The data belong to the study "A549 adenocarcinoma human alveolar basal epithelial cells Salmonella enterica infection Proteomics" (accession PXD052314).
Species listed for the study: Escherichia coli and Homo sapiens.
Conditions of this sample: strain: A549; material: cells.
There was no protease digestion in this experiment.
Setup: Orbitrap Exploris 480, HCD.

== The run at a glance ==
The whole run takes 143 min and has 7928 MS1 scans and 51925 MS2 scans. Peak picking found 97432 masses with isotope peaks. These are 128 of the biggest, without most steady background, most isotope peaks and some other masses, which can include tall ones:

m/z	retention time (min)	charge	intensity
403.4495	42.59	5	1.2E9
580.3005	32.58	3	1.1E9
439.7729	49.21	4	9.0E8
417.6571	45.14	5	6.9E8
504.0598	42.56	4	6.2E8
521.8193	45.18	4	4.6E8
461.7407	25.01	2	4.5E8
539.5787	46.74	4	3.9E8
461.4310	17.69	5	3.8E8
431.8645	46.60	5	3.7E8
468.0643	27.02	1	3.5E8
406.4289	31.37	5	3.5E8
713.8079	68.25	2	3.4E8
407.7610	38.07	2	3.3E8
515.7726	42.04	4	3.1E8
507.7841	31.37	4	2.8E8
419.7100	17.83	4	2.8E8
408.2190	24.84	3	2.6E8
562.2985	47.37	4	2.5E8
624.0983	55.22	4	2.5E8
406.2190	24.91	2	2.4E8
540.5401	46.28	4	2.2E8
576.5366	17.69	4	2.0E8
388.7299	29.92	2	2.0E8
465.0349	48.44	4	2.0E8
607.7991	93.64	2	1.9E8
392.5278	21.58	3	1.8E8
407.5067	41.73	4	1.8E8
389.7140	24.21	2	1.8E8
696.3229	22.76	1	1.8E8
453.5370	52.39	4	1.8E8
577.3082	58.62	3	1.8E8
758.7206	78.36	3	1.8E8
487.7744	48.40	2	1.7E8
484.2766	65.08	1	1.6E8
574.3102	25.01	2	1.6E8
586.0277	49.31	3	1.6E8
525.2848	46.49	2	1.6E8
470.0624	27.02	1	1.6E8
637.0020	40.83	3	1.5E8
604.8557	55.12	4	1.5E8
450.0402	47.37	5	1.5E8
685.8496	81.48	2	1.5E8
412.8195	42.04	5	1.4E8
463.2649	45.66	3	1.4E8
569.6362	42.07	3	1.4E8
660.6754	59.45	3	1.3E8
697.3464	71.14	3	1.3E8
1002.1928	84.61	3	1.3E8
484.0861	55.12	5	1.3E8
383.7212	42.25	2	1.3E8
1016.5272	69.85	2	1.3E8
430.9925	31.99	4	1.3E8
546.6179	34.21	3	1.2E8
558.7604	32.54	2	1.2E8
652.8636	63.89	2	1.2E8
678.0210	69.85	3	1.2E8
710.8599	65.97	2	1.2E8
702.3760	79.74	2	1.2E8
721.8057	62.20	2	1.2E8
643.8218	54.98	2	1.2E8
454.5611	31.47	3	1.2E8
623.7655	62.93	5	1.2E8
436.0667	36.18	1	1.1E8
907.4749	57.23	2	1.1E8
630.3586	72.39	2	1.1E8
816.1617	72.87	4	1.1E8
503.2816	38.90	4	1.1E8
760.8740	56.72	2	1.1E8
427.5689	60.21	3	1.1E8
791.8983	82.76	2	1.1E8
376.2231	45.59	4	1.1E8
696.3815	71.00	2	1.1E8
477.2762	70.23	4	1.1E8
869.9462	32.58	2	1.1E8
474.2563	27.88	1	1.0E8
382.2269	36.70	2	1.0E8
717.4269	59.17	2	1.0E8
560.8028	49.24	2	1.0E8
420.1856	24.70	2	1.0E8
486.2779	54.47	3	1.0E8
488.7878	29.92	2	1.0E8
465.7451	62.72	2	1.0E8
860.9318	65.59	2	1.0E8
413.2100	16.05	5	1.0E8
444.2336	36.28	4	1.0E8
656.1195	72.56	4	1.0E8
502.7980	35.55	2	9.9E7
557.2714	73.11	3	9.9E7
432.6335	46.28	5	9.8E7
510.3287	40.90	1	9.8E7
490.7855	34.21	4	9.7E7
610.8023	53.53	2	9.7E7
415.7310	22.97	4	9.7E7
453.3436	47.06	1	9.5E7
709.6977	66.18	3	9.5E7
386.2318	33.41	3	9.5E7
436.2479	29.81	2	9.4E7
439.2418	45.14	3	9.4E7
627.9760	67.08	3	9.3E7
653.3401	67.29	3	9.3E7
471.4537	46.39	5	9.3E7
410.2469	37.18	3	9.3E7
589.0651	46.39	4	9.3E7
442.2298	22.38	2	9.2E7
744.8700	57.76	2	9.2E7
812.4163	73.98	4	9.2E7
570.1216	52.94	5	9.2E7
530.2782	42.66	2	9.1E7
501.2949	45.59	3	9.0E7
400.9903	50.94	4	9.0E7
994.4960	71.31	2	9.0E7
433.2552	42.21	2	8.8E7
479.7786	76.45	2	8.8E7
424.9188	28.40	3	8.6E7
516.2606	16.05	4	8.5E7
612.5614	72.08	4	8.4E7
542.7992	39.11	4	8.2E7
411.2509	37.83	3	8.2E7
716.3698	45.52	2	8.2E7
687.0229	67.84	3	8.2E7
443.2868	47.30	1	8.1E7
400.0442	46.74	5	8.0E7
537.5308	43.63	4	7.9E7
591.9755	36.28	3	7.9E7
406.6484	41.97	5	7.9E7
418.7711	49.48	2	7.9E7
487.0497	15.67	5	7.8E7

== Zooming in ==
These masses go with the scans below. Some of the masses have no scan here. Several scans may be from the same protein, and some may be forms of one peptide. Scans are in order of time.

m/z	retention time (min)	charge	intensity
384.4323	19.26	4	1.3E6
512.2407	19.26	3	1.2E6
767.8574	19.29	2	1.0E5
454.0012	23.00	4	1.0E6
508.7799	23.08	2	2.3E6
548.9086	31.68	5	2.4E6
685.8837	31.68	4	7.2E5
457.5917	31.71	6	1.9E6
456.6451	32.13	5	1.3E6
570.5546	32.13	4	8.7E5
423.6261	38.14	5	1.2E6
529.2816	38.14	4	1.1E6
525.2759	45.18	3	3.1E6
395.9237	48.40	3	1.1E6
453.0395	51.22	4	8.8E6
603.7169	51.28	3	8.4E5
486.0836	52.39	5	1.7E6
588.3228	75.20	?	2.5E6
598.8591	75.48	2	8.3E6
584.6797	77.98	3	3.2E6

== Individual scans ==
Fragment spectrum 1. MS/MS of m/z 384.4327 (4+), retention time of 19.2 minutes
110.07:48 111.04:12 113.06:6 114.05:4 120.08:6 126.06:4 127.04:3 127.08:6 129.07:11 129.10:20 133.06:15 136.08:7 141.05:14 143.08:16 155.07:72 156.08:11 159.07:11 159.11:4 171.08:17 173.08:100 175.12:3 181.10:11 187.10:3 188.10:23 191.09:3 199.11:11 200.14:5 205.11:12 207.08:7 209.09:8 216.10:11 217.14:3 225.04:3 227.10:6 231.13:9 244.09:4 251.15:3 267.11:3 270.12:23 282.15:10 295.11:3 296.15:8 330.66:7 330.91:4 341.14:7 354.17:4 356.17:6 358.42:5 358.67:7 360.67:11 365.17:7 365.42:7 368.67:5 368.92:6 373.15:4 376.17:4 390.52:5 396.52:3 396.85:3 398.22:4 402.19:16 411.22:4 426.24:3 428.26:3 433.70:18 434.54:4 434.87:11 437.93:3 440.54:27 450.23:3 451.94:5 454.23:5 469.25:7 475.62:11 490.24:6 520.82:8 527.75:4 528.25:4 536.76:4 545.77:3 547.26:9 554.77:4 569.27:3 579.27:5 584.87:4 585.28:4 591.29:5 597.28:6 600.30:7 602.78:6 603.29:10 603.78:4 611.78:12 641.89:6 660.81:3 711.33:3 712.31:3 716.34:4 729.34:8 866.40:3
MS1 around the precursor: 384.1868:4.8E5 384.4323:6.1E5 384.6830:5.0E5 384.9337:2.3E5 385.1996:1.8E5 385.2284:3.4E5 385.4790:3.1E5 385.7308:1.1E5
Peptide call: NTPENLHEMAKHN [99%]
Source protein: Endoribonuclease LACTB2 (LACTB2, Q53H82)
Peak labels: Imm-H = 110.07; y1 = 133.06; a2 = 188.10; b2 = 216.10; y2 = 270.12; y11^4 = 330.66; y11^4 13C = 330.91; int(PEN) = 341.14; y6-18^2 = 356.17; y6^2 = 365.17; y3 = 398.22; y7^2 = 433.70; y11^3 = 440.54; int(PENL) = 454.23; y4 = 469.25; y8^2 = 490.24; y9^2 = 547.26; int(PENLH) = 591.29; y5 = 600.30; y10-18^2 = 602.78; y10^2 = 611.78; y6-18 = 711.33; y6-17 = 712.31; y6 = 729.34; y7 = 866.40

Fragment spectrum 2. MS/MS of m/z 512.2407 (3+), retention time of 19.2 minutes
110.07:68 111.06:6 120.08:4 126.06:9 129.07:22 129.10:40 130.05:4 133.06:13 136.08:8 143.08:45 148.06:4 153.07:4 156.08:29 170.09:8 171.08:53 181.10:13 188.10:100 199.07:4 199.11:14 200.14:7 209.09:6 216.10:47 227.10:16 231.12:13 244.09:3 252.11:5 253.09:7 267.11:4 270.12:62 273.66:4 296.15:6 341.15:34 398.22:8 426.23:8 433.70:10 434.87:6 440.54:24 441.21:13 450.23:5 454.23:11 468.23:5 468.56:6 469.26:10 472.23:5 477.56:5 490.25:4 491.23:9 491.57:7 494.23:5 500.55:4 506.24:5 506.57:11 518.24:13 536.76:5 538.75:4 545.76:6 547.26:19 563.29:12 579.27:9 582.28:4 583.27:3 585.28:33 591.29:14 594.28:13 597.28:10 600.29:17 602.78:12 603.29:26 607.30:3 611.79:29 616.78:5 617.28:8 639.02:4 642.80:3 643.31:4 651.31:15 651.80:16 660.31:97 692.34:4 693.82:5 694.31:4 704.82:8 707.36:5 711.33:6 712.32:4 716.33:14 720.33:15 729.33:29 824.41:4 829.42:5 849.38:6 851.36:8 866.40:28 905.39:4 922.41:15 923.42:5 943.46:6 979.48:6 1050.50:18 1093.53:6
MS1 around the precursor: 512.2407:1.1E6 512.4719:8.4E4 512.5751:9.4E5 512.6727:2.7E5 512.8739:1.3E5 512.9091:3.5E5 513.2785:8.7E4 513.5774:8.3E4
Same neutral mass as scan 1, at another charge and at about the same time. The peaks in common include scan 1's y5, y6, y7, y7^2, y8^2, y9^2, y10^2 and y11^3.
Peptide call: NTPENLHEMAKHN [99%]
Source protein: Endoribonuclease LACTB2 (LACTB2, Q53H82)
Peak labels: Imm-H = 110.07; y1 = 133.06; int(TP-18) = 181.10; a2 = 188.10; b2-17 = 199.07; int(TP) = 199.11; int(AK) = 200.14; int(PE-18) = 209.09; b2 = 216.10; int(PE) = 227.10; int(EN) = 244.09; y2-18 = 252.11; y2-17 = 253.09; int(HE) = 267.11; y2 = 270.12; int(PEN) = 341.15; y3 = 398.22; y7^2 = 433.70; y11^3 = 440.54; int(PENL) = 454.23; y4 = 469.26; y8^2 = 490.25; int(ENLH) = 494.23; precursor-18^3 = 506.24; precursor-17^3 = 506.57; y9-17^2 = 538.75; y9^2 = 547.26; y5-17 = 583.27; int(PENLH) = 591.29; y5 = 600.29; y10-18^2 = 602.78; y10^2 = 611.79; b6-18 = 651.31; y11-17^2 = 651.80; y11^2 = 660.31; y6-18 = 711.33; int(PENLHE) = 720.33; y6 = 729.33; y7-17 = 849.38; y7 = 866.40; y8 = 979.48; y9 = 1093.53

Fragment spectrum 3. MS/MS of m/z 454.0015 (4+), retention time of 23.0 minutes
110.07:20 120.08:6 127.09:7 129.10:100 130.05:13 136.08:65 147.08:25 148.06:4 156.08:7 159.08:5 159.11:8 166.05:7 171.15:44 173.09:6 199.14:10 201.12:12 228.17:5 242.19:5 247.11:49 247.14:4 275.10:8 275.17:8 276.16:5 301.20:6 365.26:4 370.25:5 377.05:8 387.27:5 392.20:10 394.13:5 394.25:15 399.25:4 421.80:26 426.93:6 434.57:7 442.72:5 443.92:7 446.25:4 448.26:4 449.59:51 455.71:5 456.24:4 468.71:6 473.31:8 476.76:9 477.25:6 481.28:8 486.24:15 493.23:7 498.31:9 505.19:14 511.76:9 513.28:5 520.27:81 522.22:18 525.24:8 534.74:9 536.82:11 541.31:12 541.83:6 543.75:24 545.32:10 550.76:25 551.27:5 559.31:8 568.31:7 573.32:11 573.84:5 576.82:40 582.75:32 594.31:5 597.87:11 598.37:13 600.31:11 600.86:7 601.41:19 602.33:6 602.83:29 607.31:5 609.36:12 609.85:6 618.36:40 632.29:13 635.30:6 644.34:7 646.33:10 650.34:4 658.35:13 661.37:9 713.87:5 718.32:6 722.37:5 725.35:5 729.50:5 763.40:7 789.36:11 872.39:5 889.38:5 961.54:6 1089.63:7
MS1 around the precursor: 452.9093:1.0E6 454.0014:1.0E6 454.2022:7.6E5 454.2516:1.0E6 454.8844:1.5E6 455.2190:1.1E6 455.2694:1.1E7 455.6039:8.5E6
Peptide call: KIQQYISHRNIREQ [99%]
Source protein: Endoribonuclease LACTB2 (LACTB2, Q53H82)
Peak labels: Imm-H = 110.07; y1-17 = 130.05; Imm-Y = 136.08; y1 = 147.08; b2 = 242.19; b3 = 370.25; y7^2 = 476.76; b4-17 = 481.28; b4 = 498.31; y8-17^2 = 511.76; int(NIRE) = 513.28; y8^2 = 520.27; y9^2 = 576.82; b5-17 = 644.34; y10^2 = 658.35; b5 = 661.37; y11-17^2 = 713.87; y11^2 = 722.37

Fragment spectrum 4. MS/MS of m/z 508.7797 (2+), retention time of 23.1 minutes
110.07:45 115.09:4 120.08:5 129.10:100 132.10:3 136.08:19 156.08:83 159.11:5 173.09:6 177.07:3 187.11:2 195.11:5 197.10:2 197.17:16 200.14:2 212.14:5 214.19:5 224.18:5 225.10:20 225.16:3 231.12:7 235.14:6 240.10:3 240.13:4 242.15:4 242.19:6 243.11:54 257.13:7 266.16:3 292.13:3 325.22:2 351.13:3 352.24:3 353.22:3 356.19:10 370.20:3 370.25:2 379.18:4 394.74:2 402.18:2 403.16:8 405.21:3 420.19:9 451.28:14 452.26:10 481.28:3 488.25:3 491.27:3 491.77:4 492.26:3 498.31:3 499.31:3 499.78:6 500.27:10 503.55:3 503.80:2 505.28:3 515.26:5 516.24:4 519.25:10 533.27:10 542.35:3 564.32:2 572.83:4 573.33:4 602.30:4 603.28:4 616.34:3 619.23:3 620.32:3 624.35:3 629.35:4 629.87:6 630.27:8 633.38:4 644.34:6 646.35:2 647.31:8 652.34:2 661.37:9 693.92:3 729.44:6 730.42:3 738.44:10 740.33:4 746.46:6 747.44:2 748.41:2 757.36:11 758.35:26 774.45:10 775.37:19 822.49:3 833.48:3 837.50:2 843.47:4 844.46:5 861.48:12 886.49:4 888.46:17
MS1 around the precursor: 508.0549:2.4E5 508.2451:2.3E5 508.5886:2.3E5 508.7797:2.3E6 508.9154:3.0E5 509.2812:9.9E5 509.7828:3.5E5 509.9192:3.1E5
Peptide call: KIQQYISH [99%]
Source protein: Endoribonuclease LACTB2 (LACTB2, Q53H82)
Peak labels: Imm-H = 110.07; Imm-Y = 136.08; y1 = 156.08; a2 = 214.19; b2-18 = 224.18; y2-18 = 225.10; b2-17 = 225.16; int(IQ) = 242.15; b2 = 242.19; y2 = 243.11; int(QQ) = 257.13; int(QY) = 292.13; b3-18 = 352.24; b3-17 = 353.22; y3 = 356.19; y6-18^2 = 379.18; int(QYI) = 405.21; int(QQY) = 420.19; b4-17 = 481.28; precursor-18^2 = 499.78; precursor-17^2 = 500.27; y4 = 519.25; int(IQQY) = 533.27; a5 = 633.38; b5-17 = 644.34; y5 = 647.31; b5 = 661.37; a6 = 746.46; y6-18 = 757.36; y6-17 = 758.35; b6 = 774.45; b7-18 = 843.47; b7-17 = 844.46; b7 = 861.48; y7 = 888.46

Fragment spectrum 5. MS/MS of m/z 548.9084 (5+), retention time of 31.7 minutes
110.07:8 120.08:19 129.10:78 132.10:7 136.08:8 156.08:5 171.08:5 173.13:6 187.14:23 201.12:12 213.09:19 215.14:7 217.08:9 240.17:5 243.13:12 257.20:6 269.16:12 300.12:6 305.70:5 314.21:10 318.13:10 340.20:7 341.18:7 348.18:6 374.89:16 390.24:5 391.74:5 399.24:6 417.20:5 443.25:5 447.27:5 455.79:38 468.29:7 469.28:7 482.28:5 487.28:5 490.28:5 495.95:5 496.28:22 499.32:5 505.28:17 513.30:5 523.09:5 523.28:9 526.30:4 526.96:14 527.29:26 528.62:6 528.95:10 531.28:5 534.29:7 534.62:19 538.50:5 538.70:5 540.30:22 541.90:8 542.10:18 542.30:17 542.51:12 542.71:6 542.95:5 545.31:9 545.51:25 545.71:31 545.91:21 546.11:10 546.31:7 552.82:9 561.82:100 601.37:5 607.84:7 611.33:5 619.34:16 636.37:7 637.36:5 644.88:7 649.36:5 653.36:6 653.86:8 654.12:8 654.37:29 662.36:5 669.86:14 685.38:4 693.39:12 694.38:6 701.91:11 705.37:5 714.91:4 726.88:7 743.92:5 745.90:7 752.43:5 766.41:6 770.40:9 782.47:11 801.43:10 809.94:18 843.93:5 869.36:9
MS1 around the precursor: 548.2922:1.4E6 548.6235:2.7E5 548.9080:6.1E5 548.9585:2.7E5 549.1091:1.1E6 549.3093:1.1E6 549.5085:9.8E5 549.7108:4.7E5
Peptide call: KKLEKEGKIFSNTDPDKKWKAHL [99%]
Source protein: Endoribonuclease LACTB2 (LACTB2, Q53H82)
Peak labels: Imm-H = 110.07; Imm-F = 120.08; b2^2 = 129.10; y1 = 132.10; int(DP) = 213.09; int(LE-28) = 215.14; int(TD) = 217.08; b2-17 = 240.17; int(LE) = 243.13; b2 = 257.20; y2 = 269.16; b5-17^2 = 305.70; b5^2 = 314.21; y3 = 340.20; int(PDK) = 341.18; y9^3 = 374.89; y6^2 = 391.74; y7-17^2 = 447.27; y7^2 = 455.79; y4 = 468.29; int(PDKK) = 469.28; b4 = 499.32; y8^2 = 513.30; int(WKAH) = 523.28; b14^3 = 540.30; precursor-18^5 = 545.31; precursor-17^5 = 545.51; precursor-17^5 13C = 545.71; precursor-17^5 13C2 = 545.91; precursor-17^5 13C3 = 546.11; y9-18^2 = 552.82; y9^2 = 561.82; b10^2 = 601.37; y10^2 = 619.34; b11-17^2 = 636.37; b11^2 = 644.88; y5 = 654.37; y17^3 = 662.36; y11^2 = 669.86; b12-17^2 = 693.39; b12^2 = 701.91; y18^3 = 705.37; y12^2 = 726.88; b13-17^2 = 743.92; b13^2 = 752.43; y13^2 = 770.40; y6 = 782.47; b14-17^2 = 801.43; b14^2 = 809.94; y14^2 = 843.93

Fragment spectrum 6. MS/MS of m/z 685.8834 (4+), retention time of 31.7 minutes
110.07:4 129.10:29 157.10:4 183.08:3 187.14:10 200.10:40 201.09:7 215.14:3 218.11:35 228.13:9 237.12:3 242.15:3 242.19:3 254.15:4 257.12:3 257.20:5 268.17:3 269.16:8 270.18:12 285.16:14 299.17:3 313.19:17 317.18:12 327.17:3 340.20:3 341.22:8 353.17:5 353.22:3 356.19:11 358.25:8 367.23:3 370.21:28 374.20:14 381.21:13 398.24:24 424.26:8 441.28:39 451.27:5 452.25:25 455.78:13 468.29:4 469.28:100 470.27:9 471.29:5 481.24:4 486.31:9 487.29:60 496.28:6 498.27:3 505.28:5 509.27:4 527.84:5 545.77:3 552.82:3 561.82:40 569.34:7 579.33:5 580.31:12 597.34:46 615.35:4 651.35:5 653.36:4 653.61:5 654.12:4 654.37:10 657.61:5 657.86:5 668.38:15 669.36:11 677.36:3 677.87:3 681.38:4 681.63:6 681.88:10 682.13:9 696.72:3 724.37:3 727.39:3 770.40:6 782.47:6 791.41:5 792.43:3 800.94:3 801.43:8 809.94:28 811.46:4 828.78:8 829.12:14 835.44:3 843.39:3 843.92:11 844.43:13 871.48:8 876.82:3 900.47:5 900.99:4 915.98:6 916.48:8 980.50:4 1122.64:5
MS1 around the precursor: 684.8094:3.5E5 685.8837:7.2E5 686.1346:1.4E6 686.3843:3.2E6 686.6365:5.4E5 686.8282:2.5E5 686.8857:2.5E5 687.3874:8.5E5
The same neutral mass as scan 5, at another charge and at about the same time. Shared peaks include scan 5's y3, y4, y5, y6, y7^2, y9^2, y13^2 and y14^2.
Peptide call: KKLEKEGKIFSNTDPDKKWKAHL [99%]
Source protein: Endoribonuclease LACTB2 (LACTB2, Q53H82)
Peak labels: Imm-H = 110.07; b2^2 = 129.10; b2 = 257.20; y2 = 269.16; y3 = 340.20; b7-18^2 = 398.24; y4-17 = 451.27; y7^2 = 455.78; y4 = 468.29; int(PDKK) = 469.28; b8^2 = 471.29; b9^2 = 527.84; y9-18^2 = 552.82; y9^2 = 561.82; y5 = 654.37; precursor-18^4 = 681.38; precursor-17^4 = 681.63; precursor-17^4 13C = 681.88; y13^2 = 770.40; y6 = 782.47; b14-18^2 = 800.94; b14-17^2 = 801.43; b14^2 = 809.94; y21^3 = 828.78; y21^3 13C = 829.12; y14^2 = 843.92; y22^3 = 871.48; y15^2 = 900.47; b16^2 = 915.98; b16^2 13C = 916.48; y9 = 1122.64

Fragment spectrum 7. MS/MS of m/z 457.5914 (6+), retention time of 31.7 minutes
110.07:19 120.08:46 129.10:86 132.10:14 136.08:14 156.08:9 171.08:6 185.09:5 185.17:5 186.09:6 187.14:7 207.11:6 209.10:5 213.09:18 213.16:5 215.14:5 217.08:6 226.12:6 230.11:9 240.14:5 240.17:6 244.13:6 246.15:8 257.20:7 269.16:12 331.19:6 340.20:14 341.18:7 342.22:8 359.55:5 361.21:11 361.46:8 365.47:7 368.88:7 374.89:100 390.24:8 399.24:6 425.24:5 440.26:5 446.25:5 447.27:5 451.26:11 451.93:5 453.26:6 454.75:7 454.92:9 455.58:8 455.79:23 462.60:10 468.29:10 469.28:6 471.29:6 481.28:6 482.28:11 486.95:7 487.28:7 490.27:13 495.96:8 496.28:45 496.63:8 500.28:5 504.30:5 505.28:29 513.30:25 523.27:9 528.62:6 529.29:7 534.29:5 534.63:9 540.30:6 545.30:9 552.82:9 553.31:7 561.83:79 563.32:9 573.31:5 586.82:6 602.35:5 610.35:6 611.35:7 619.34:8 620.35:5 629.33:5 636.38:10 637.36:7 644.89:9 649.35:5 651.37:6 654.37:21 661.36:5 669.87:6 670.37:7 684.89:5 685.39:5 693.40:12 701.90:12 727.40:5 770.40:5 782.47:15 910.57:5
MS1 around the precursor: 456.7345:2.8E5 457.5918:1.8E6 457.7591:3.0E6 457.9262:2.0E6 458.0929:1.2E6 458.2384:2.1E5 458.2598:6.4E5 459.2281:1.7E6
Same neutral mass as scan 6, at another charge and at about the same time. The peaks in common include scan 6's y2, y3, y4, y5, y6, y7^2, y9^2 and y13^2.
Peptide call: KKLEKEGKIFSNTDPDKKWKAHL [99%]
Source protein: Endoribonuclease LACTB2 (LACTB2, Q53H82)
Peak labels: Imm-H = 110.07; Imm-F = 120.08; b2^2 = 129.10; y1 = 132.10; int(DP-28) = 185.09; int(AH) = 209.10; int(DP) = 213.09; int(TD) = 217.08; b2-17 = 240.17; int(DK) = 244.13; b2 = 257.20; y2 = 269.16; y3 = 340.20; int(PDK) = 341.18; y9^3 = 374.89; y7-17^2 = 447.27; precursor-17^6 = 454.75; precursor-17^6 13C = 454.92; y7^2 = 455.79; y4 = 468.29; b8^2 = 471.29; y8-18^2 = 504.30; y8^2 = 513.30; b14^3 = 540.30; y9-18^2 = 552.82; y9-17^2 = 553.31; y9^2 = 561.83; y10^2 = 619.34; b11-17^2 = 636.38; b11^2 = 644.89; y5 = 654.37; y11^2 = 669.87; y11^2 13C = 670.37; b12-17^2 = 693.40; b12^2 = 701.90; y13^2 = 770.40; y6 = 782.47; y7 = 910.57

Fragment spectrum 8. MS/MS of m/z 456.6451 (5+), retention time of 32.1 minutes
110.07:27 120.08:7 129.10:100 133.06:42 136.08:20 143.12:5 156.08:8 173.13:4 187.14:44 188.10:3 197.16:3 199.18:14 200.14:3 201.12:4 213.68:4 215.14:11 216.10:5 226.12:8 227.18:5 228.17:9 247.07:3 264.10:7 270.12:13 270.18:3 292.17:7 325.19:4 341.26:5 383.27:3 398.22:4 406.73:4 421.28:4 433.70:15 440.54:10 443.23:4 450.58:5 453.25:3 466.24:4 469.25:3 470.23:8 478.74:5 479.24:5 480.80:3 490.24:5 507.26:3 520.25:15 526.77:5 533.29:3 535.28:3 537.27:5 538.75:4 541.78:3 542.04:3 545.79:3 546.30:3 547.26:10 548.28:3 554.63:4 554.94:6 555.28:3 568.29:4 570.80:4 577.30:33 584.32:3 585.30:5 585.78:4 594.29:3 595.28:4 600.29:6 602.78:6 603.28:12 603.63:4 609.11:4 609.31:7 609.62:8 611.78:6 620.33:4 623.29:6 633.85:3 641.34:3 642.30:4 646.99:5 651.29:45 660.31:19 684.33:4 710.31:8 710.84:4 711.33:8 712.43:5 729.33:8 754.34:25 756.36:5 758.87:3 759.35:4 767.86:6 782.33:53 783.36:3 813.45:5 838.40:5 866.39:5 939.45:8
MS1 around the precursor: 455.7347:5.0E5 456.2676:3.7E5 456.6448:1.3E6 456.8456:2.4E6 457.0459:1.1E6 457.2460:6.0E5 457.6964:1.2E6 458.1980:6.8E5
Compared with scan 1, this peptide measures about 744.49 Da heavier. Recurring here: scan 1's y5, y6, y7, y7^2, y8^2, y9^2, y10^2 and y11^3.
Peptide call: VKIIYKNTPENLHEMAKHN [99%]
Source protein: Endoribonuclease LACTB2 (LACTB2, Q53H82)
Peak labels: Imm-H = 110.07; y1 = 133.06; Imm-Y = 136.08; b2 = 228.17; y2 = 270.12; b3 = 341.26; y3 = 398.22; y7^2 = 433.70; y11^3 = 440.54; precursor-17^5 = 453.25; y4 = 469.25; b8^2 = 480.80; y8^2 = 490.24; y9-17^2 = 538.75; y9^2 = 547.26; y14^3 = 554.94; y5 = 600.29; y10-18^2 = 602.78; y10^2 = 611.78; y16^3 = 646.99; y11^2 = 660.31; y12^2 = 710.84; y6-18 = 711.33; y6 = 729.33; y13-17^2 = 759.35; y13^2 = 767.86; y7 = 866.39

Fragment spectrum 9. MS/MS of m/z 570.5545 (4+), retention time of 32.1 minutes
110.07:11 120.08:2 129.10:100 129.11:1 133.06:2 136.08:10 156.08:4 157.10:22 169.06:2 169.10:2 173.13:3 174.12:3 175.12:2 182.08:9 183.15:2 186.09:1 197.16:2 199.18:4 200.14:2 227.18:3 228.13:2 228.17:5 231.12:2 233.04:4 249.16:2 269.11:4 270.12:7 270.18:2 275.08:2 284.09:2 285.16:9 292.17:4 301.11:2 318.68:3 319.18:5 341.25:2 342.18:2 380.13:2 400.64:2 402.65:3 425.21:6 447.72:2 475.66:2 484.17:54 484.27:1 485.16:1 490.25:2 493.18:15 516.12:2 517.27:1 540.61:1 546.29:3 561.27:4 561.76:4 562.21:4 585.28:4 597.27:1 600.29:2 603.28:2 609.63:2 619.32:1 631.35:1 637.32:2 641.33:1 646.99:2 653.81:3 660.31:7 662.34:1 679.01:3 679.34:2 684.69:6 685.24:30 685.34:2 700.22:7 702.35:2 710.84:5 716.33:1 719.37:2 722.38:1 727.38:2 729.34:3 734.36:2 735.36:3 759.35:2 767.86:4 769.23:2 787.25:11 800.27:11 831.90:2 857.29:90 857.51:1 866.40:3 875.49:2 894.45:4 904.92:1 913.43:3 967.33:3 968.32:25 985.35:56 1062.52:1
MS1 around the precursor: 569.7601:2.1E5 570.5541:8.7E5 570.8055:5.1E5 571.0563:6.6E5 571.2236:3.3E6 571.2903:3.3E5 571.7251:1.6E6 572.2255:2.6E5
Same neutral mass as scan 8, at another charge and at about the same time. Recurring here: scan 8's y5, y6, y7, y8^2, y11^2, y12^2, y13^2 and y16^3.
Peptide call: VKIIYKNTPENLHEMAKHN [90%]
Source protein: Endoribonuclease LACTB2 (LACTB2, Q53H82)
Peak labels: Imm-H = 110.07; y1 = 133.06; Imm-Y = 136.08; b2 = 228.17; y2 = 270.12; b3 = 341.25; y8^2 = 490.25; y5 = 600.29; y10-17^2 = 603.28; y16^3 = 646.99; y11^2 = 660.31; y17^3 = 684.69; y12^2 = 710.84; y18^3 = 727.38; y6 = 729.34; y13-17^2 = 759.35; y13^2 = 767.86; y14^2 = 831.90; y7 = 866.40; y15-17^2 = 904.92; y15^2 = 913.43

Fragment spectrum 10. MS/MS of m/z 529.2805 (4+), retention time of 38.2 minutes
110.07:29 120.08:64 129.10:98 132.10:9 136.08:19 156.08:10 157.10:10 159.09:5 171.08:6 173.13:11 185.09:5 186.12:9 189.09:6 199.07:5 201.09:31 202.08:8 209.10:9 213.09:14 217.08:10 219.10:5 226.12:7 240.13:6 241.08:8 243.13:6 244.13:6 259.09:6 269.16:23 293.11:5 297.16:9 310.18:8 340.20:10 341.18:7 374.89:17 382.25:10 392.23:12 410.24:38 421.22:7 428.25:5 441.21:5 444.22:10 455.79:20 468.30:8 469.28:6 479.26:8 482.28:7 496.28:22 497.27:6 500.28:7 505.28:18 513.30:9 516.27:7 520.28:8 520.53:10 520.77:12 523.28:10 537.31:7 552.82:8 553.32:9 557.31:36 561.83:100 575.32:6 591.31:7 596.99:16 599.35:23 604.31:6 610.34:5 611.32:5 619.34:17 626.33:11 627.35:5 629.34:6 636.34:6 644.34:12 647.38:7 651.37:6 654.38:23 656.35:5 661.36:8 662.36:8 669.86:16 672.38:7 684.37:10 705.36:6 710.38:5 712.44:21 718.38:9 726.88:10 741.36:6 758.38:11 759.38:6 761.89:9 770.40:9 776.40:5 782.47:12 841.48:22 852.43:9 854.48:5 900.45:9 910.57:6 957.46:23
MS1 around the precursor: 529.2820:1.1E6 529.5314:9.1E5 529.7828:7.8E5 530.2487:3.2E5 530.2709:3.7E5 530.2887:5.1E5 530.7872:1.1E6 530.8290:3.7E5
Relative to scan 6, the neutral mass is about 626.41 Da lighter. Shared peaks include scan 6's y2, y3, y4, y5, y6, y7^2, y9^2 and y13^2.
Peptide call: EGKIFSNTDPDKKWKAHL [99%]
Source protein: Endoribonuclease LACTB2 (LACTB2, Q53H82)
Peak labels: Imm-H = 110.07; Imm-F = 120.08; y1 = 132.10; Imm-W = 159.09; int(DP-28) = 185.09; int(GK) = 186.12; int(TD-28) = 189.09; int(TD-18) = 199.07; int(SN) = 202.08; int(AH) = 209.10; int(DP) = 213.09; int(TD) = 217.08; int(DK) = 244.13; y2 = 269.16; b3-18 = 297.16; y3 = 340.20; int(PDK) = 341.18; y9^3 = 374.89; b4-18 = 410.24; b4 = 428.25; y7^2 = 455.79; y4 = 468.30; int(PDKK) = 469.28; y8^2 = 513.30; int(WKAH) = 523.28; y9-18^2 = 552.82; y9-17^2 = 553.32; b5-18 = 557.31; y9^2 = 561.83; b5 = 575.32; y10-18^2 = 610.34; y10^2 = 619.34; b6-18 = 644.34; y5 = 654.38; b6 = 662.36; y11^2 = 669.86; y12-17^2 = 718.38; y12^2 = 726.88; b7-18 = 758.38; b7-17 = 759.38; y13-17^2 = 761.89; y13^2 = 770.40; b7 = 776.40; y6 = 782.47; y7 = 910.57

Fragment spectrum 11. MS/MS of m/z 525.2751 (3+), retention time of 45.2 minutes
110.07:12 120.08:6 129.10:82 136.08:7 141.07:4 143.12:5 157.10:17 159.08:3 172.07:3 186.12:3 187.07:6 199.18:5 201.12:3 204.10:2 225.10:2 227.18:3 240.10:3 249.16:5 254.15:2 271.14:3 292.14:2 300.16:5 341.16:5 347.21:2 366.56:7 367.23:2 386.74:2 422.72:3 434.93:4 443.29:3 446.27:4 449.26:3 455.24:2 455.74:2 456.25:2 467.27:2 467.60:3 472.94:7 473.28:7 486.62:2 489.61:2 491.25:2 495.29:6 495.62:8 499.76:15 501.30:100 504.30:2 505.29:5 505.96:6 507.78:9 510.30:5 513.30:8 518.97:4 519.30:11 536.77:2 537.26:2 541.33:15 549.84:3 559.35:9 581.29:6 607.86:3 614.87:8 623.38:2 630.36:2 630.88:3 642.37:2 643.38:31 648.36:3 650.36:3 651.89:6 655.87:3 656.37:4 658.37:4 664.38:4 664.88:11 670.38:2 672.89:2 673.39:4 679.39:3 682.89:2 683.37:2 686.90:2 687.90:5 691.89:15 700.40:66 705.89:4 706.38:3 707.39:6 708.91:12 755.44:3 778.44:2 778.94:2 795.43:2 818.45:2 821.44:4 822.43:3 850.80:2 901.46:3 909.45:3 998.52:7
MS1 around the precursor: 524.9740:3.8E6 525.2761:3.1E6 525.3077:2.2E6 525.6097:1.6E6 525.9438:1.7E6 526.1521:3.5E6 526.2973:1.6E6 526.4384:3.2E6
Peptide call: ADIIYPGHGPVIHNA [90%]
Source protein: Endoribonuclease LACTB2 (LACTB2, Q53H82)
Peak labels: Imm-H = 110.07; Imm-Y = 136.08; a2 = 159.08; b2 = 187.07; y2 = 204.10; b3 = 300.16; y3 = 341.16; y8^2 = 422.72; y10-17^2 = 491.25; y10^2 = 499.76; y11^2 = 581.29; y6 = 650.36; y7 = 707.39; y9 = 901.46; y10 = 998.52
Probably co-isolated: GVNGFGRIGRLVTRA [z=3] - b2 = 157.10; b3 = 271.14; y3 = 347.21; y4 = 446.27; y5 = 559.35

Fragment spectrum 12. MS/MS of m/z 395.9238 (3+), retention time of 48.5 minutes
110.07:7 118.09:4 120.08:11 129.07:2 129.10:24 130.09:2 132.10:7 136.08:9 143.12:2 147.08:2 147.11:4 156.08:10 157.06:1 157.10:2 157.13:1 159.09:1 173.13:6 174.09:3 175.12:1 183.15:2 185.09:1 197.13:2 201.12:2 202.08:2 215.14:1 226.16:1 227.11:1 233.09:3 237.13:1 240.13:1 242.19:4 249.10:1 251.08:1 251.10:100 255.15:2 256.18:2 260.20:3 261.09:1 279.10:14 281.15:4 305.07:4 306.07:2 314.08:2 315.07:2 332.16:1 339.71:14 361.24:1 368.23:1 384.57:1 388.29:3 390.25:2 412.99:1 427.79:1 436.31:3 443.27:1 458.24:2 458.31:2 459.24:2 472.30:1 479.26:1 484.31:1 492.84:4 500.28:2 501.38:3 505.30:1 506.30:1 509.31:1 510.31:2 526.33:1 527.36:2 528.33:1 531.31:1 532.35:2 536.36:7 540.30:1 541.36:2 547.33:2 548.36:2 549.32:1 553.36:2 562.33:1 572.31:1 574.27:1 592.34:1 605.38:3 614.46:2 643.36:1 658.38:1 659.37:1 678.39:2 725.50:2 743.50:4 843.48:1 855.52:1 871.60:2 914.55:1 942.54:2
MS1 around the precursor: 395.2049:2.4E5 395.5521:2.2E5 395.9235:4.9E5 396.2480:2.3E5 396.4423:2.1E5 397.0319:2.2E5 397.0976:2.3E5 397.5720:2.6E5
Peptide call: NSLKELLKIK [90%]
Source protein: Endoribonuclease LACTB2 (LACTB2, Q53H82)
Peak labels: y1-18 = 129.10; y1-17 = 130.09; y1 = 147.11; a2 = 174.09; b2 = 202.08; y2-18 = 242.19; y2 = 260.20; y3 = 388.29; precursor-17^3 = 390.25; y7-17^2 = 427.79; y7^2 = 436.31; y8^2 = 492.84; y4 = 501.38; y9-18^2 = 527.36; y9^2 = 536.36; b5 = 572.31; y5 = 614.46; y6-18 = 725.50; y6 = 743.50; y7 = 871.60

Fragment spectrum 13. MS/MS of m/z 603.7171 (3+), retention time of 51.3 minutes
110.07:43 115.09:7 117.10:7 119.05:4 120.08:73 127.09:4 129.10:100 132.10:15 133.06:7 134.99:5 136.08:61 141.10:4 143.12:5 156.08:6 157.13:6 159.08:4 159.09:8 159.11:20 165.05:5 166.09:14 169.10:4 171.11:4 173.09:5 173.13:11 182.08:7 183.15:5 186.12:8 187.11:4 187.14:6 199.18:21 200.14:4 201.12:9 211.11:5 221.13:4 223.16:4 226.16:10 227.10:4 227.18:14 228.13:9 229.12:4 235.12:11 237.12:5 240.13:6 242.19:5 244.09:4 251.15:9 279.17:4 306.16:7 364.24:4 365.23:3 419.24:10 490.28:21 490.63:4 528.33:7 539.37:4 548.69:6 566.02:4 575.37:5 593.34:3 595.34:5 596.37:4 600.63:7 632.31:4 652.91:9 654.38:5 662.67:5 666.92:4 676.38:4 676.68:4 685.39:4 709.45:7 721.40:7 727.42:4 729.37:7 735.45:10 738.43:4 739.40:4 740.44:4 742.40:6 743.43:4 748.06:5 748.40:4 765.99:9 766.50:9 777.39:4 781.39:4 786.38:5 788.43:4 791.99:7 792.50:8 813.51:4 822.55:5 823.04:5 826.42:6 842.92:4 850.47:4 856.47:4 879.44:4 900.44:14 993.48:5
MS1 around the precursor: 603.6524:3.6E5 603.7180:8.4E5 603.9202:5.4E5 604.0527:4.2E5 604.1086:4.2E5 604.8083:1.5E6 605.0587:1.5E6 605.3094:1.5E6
Peptide call: LLLHLKKLEKEGKIF [99%]
Source protein: Endoribonuclease LACTB2 (LACTB2, Q53H82)
Peak labels: Imm-H = 110.07; Imm-F = 120.08; y1 = 166.09; a2 = 199.18; b2 = 227.18; y2 = 279.17; int(LLH) = 364.24; y12^3 = 490.63; y13^3 = 528.33; y5 = 593.34; y11^2 = 666.92; y12^2 = 735.45; b13^2 = 765.99; y13^2 = 791.99; b14^2 = 822.55; y7 = 850.47

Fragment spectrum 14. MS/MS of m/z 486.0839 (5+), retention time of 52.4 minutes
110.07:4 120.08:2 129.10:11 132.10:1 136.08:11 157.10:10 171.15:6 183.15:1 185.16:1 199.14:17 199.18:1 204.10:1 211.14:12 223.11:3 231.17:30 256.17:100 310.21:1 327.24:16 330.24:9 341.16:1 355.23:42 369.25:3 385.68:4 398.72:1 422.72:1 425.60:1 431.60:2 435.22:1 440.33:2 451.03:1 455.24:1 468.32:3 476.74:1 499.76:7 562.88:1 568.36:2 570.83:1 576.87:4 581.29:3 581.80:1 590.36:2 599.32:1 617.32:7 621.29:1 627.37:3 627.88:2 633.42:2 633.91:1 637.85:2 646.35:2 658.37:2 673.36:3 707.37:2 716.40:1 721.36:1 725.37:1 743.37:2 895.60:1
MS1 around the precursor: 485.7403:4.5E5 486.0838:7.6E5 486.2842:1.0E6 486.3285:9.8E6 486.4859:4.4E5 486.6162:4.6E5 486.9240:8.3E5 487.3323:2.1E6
Compared with scan 11, the neutral mass is about 852.58 Da heavier. Recurring here: that scan's y2, y3, y7, y8^2, y10^2 and y11^2.
Peptide call: KELLKIKADIIYPGHGPVIHNA [90%]
Source protein: Endoribonuclease LACTB2 (LACTB2, Q53H82)
Peak labels: Imm-H = 110.07; Imm-Y = 136.08; y2 = 204.10; y3 = 341.16; y8^2 = 422.72; y10^2 = 499.76; b10-17^2 = 568.36; b10^2 = 576.87; y11^2 = 581.29; b11^2 = 633.42; y7 = 707.37; y14-17^2 = 743.37

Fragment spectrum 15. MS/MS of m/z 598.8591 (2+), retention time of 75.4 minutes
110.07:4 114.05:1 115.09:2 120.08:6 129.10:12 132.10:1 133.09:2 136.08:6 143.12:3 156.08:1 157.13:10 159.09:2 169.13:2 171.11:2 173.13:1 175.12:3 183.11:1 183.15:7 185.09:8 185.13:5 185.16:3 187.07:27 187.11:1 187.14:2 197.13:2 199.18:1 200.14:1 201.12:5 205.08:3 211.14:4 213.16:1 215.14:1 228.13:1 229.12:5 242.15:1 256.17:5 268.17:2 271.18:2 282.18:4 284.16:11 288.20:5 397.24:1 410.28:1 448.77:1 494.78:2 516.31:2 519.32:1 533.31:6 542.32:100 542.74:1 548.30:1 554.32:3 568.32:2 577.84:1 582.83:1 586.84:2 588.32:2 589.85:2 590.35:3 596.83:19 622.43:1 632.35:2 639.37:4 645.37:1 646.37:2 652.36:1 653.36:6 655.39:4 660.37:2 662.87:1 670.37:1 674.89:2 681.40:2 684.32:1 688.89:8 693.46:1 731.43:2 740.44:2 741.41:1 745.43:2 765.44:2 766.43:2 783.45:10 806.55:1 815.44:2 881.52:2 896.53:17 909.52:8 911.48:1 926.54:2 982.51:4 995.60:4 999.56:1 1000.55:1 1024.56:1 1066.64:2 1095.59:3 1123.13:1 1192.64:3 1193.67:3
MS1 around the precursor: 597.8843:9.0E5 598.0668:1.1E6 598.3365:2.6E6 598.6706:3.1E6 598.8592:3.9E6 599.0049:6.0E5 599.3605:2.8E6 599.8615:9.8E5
Peptide call: [Acetyl]-AAVLQRVERL [99%]
Source protein: Endoribonuclease LACTB2 (LACTB2, Q53H82)
Peak labels: b1 = 114.05; y1 = 132.10; b2 = 185.09; a3 = 256.17; y2-17 = 271.18; b3 = 284.16; y2 = 288.20; b4 = 397.24; y7-17^2 = 448.77; y4 = 516.31; b9^2 = 533.31; precursor-18^2 = 589.85; precursor-17^2 = 590.35; y5-17 = 655.39; b6 = 681.40; y6-17 = 783.45; a8 = 881.52; y7-17 = 896.53; b8 = 909.52; y8-17 = 995.60; y9-17 = 1066.64

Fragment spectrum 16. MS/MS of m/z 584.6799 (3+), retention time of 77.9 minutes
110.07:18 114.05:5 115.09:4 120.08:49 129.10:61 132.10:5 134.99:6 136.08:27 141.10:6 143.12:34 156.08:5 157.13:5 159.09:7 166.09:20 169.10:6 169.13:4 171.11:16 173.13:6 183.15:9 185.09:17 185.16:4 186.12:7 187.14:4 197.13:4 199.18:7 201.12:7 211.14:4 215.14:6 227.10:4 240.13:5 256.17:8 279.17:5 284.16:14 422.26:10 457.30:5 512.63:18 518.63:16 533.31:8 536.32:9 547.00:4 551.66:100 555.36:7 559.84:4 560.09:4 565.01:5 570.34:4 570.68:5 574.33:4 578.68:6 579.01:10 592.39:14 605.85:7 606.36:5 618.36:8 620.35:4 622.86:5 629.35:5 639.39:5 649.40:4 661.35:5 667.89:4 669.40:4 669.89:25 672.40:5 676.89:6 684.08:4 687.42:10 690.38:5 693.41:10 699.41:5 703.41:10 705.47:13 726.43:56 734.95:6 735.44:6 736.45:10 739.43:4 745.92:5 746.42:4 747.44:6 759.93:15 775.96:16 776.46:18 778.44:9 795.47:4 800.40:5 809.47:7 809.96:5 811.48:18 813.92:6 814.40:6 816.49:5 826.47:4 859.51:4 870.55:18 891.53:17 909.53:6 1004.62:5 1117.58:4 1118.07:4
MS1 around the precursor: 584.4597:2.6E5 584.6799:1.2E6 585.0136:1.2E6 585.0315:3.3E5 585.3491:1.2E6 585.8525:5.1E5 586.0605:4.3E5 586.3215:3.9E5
Against scan 15, this peptide measures about 555.31 Da heavier. Recurring here: that scan's b1, b2, b3, b8 and b9^2. Shifted by that mass: scan 15's y1 to 687.42 (y6 here).
Peptide call: [Acetyl]-AAVLQRVERLSNRVV [99%]
Source protein: Endoribonuclease LACTB2 (LACTB2, Q53H82)
Peak labels: b1 = 114.05; b2 = 185.09; a3 = 256.17; b3 = 284.16; y7^2 = 422.26; b9^2 = 533.31; y9^2 = 536.32; y14^3 = 547.00; y5 = 574.33; precursor-18^3 = 578.68; precursor-17^3 = 579.01; y10-17^2 = 605.85; y6-18 = 669.40; y11-17^2 = 669.89; y6 = 687.42; y12-17^2 = 726.43; y12^2 = 734.95; y12^2 13C = 735.44; b13-17^2 = 759.93; y13-17^2 = 775.96; y13-17^2 13C = 776.46; b14-17^2 = 809.47; y14-17^2 = 811.48; b8 = 909.53

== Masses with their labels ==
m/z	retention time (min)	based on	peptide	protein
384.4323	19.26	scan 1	NTPENLHEMAKHN	LACTB2
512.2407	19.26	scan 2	NTPENLHEMAKHN	LACTB2
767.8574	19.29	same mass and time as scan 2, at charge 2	NTPENLHEMAKHN	LACTB2
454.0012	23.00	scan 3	KIQQYISHRNIREQ	LACTB2
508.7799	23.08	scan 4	KIQQYISH	LACTB2
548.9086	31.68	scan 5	KKLEKEGKIFSNTDPDKKWKAHL	LACTB2
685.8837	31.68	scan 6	KKLEKEGKIFSNTDPDKKWKAHL	LACTB2
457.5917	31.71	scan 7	KKLEKEGKIFSNTDPDKKWKAHL	LACTB2
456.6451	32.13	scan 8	VKIIYKNTPENLHEMAKHN	LACTB2
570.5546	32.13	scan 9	VKIIYKNTPENLHEMAKHN	LACTB2
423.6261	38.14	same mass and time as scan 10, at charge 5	EGKIFSNTDPDKKWKAHL	LACTB2
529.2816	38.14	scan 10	EGKIFSNTDPDKKWKAHL	LACTB2
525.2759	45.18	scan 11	ADIIYPGHGPVIHNA	LACTB2
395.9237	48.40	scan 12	NSLKELLKIK	LACTB2
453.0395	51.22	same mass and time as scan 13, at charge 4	LLLHLKKLEKEGKIF	LACTB2
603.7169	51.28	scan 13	LLLHLKKLEKEGKIF	LACTB2
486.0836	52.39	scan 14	KELLKIKADIIYPGHGPVIHNA	LACTB2
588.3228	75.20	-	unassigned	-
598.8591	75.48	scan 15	[Acetyl]-AAVLQRVERL	LACTB2
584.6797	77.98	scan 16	[Acetyl]-AAVLQRVERLSNRVV	LACTB2

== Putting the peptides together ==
- Scans 1, 2, 3, 4, 5, 6, 7, 8, 9, 10, 11, 12, 13, 14, 15 and 16: 12 peptides of Endoribonuclease LACTB2 (LACTB2, Q53H82). These scans cover residues 2-16, 182-206, 209-222 and 242-288 of its 288 residues.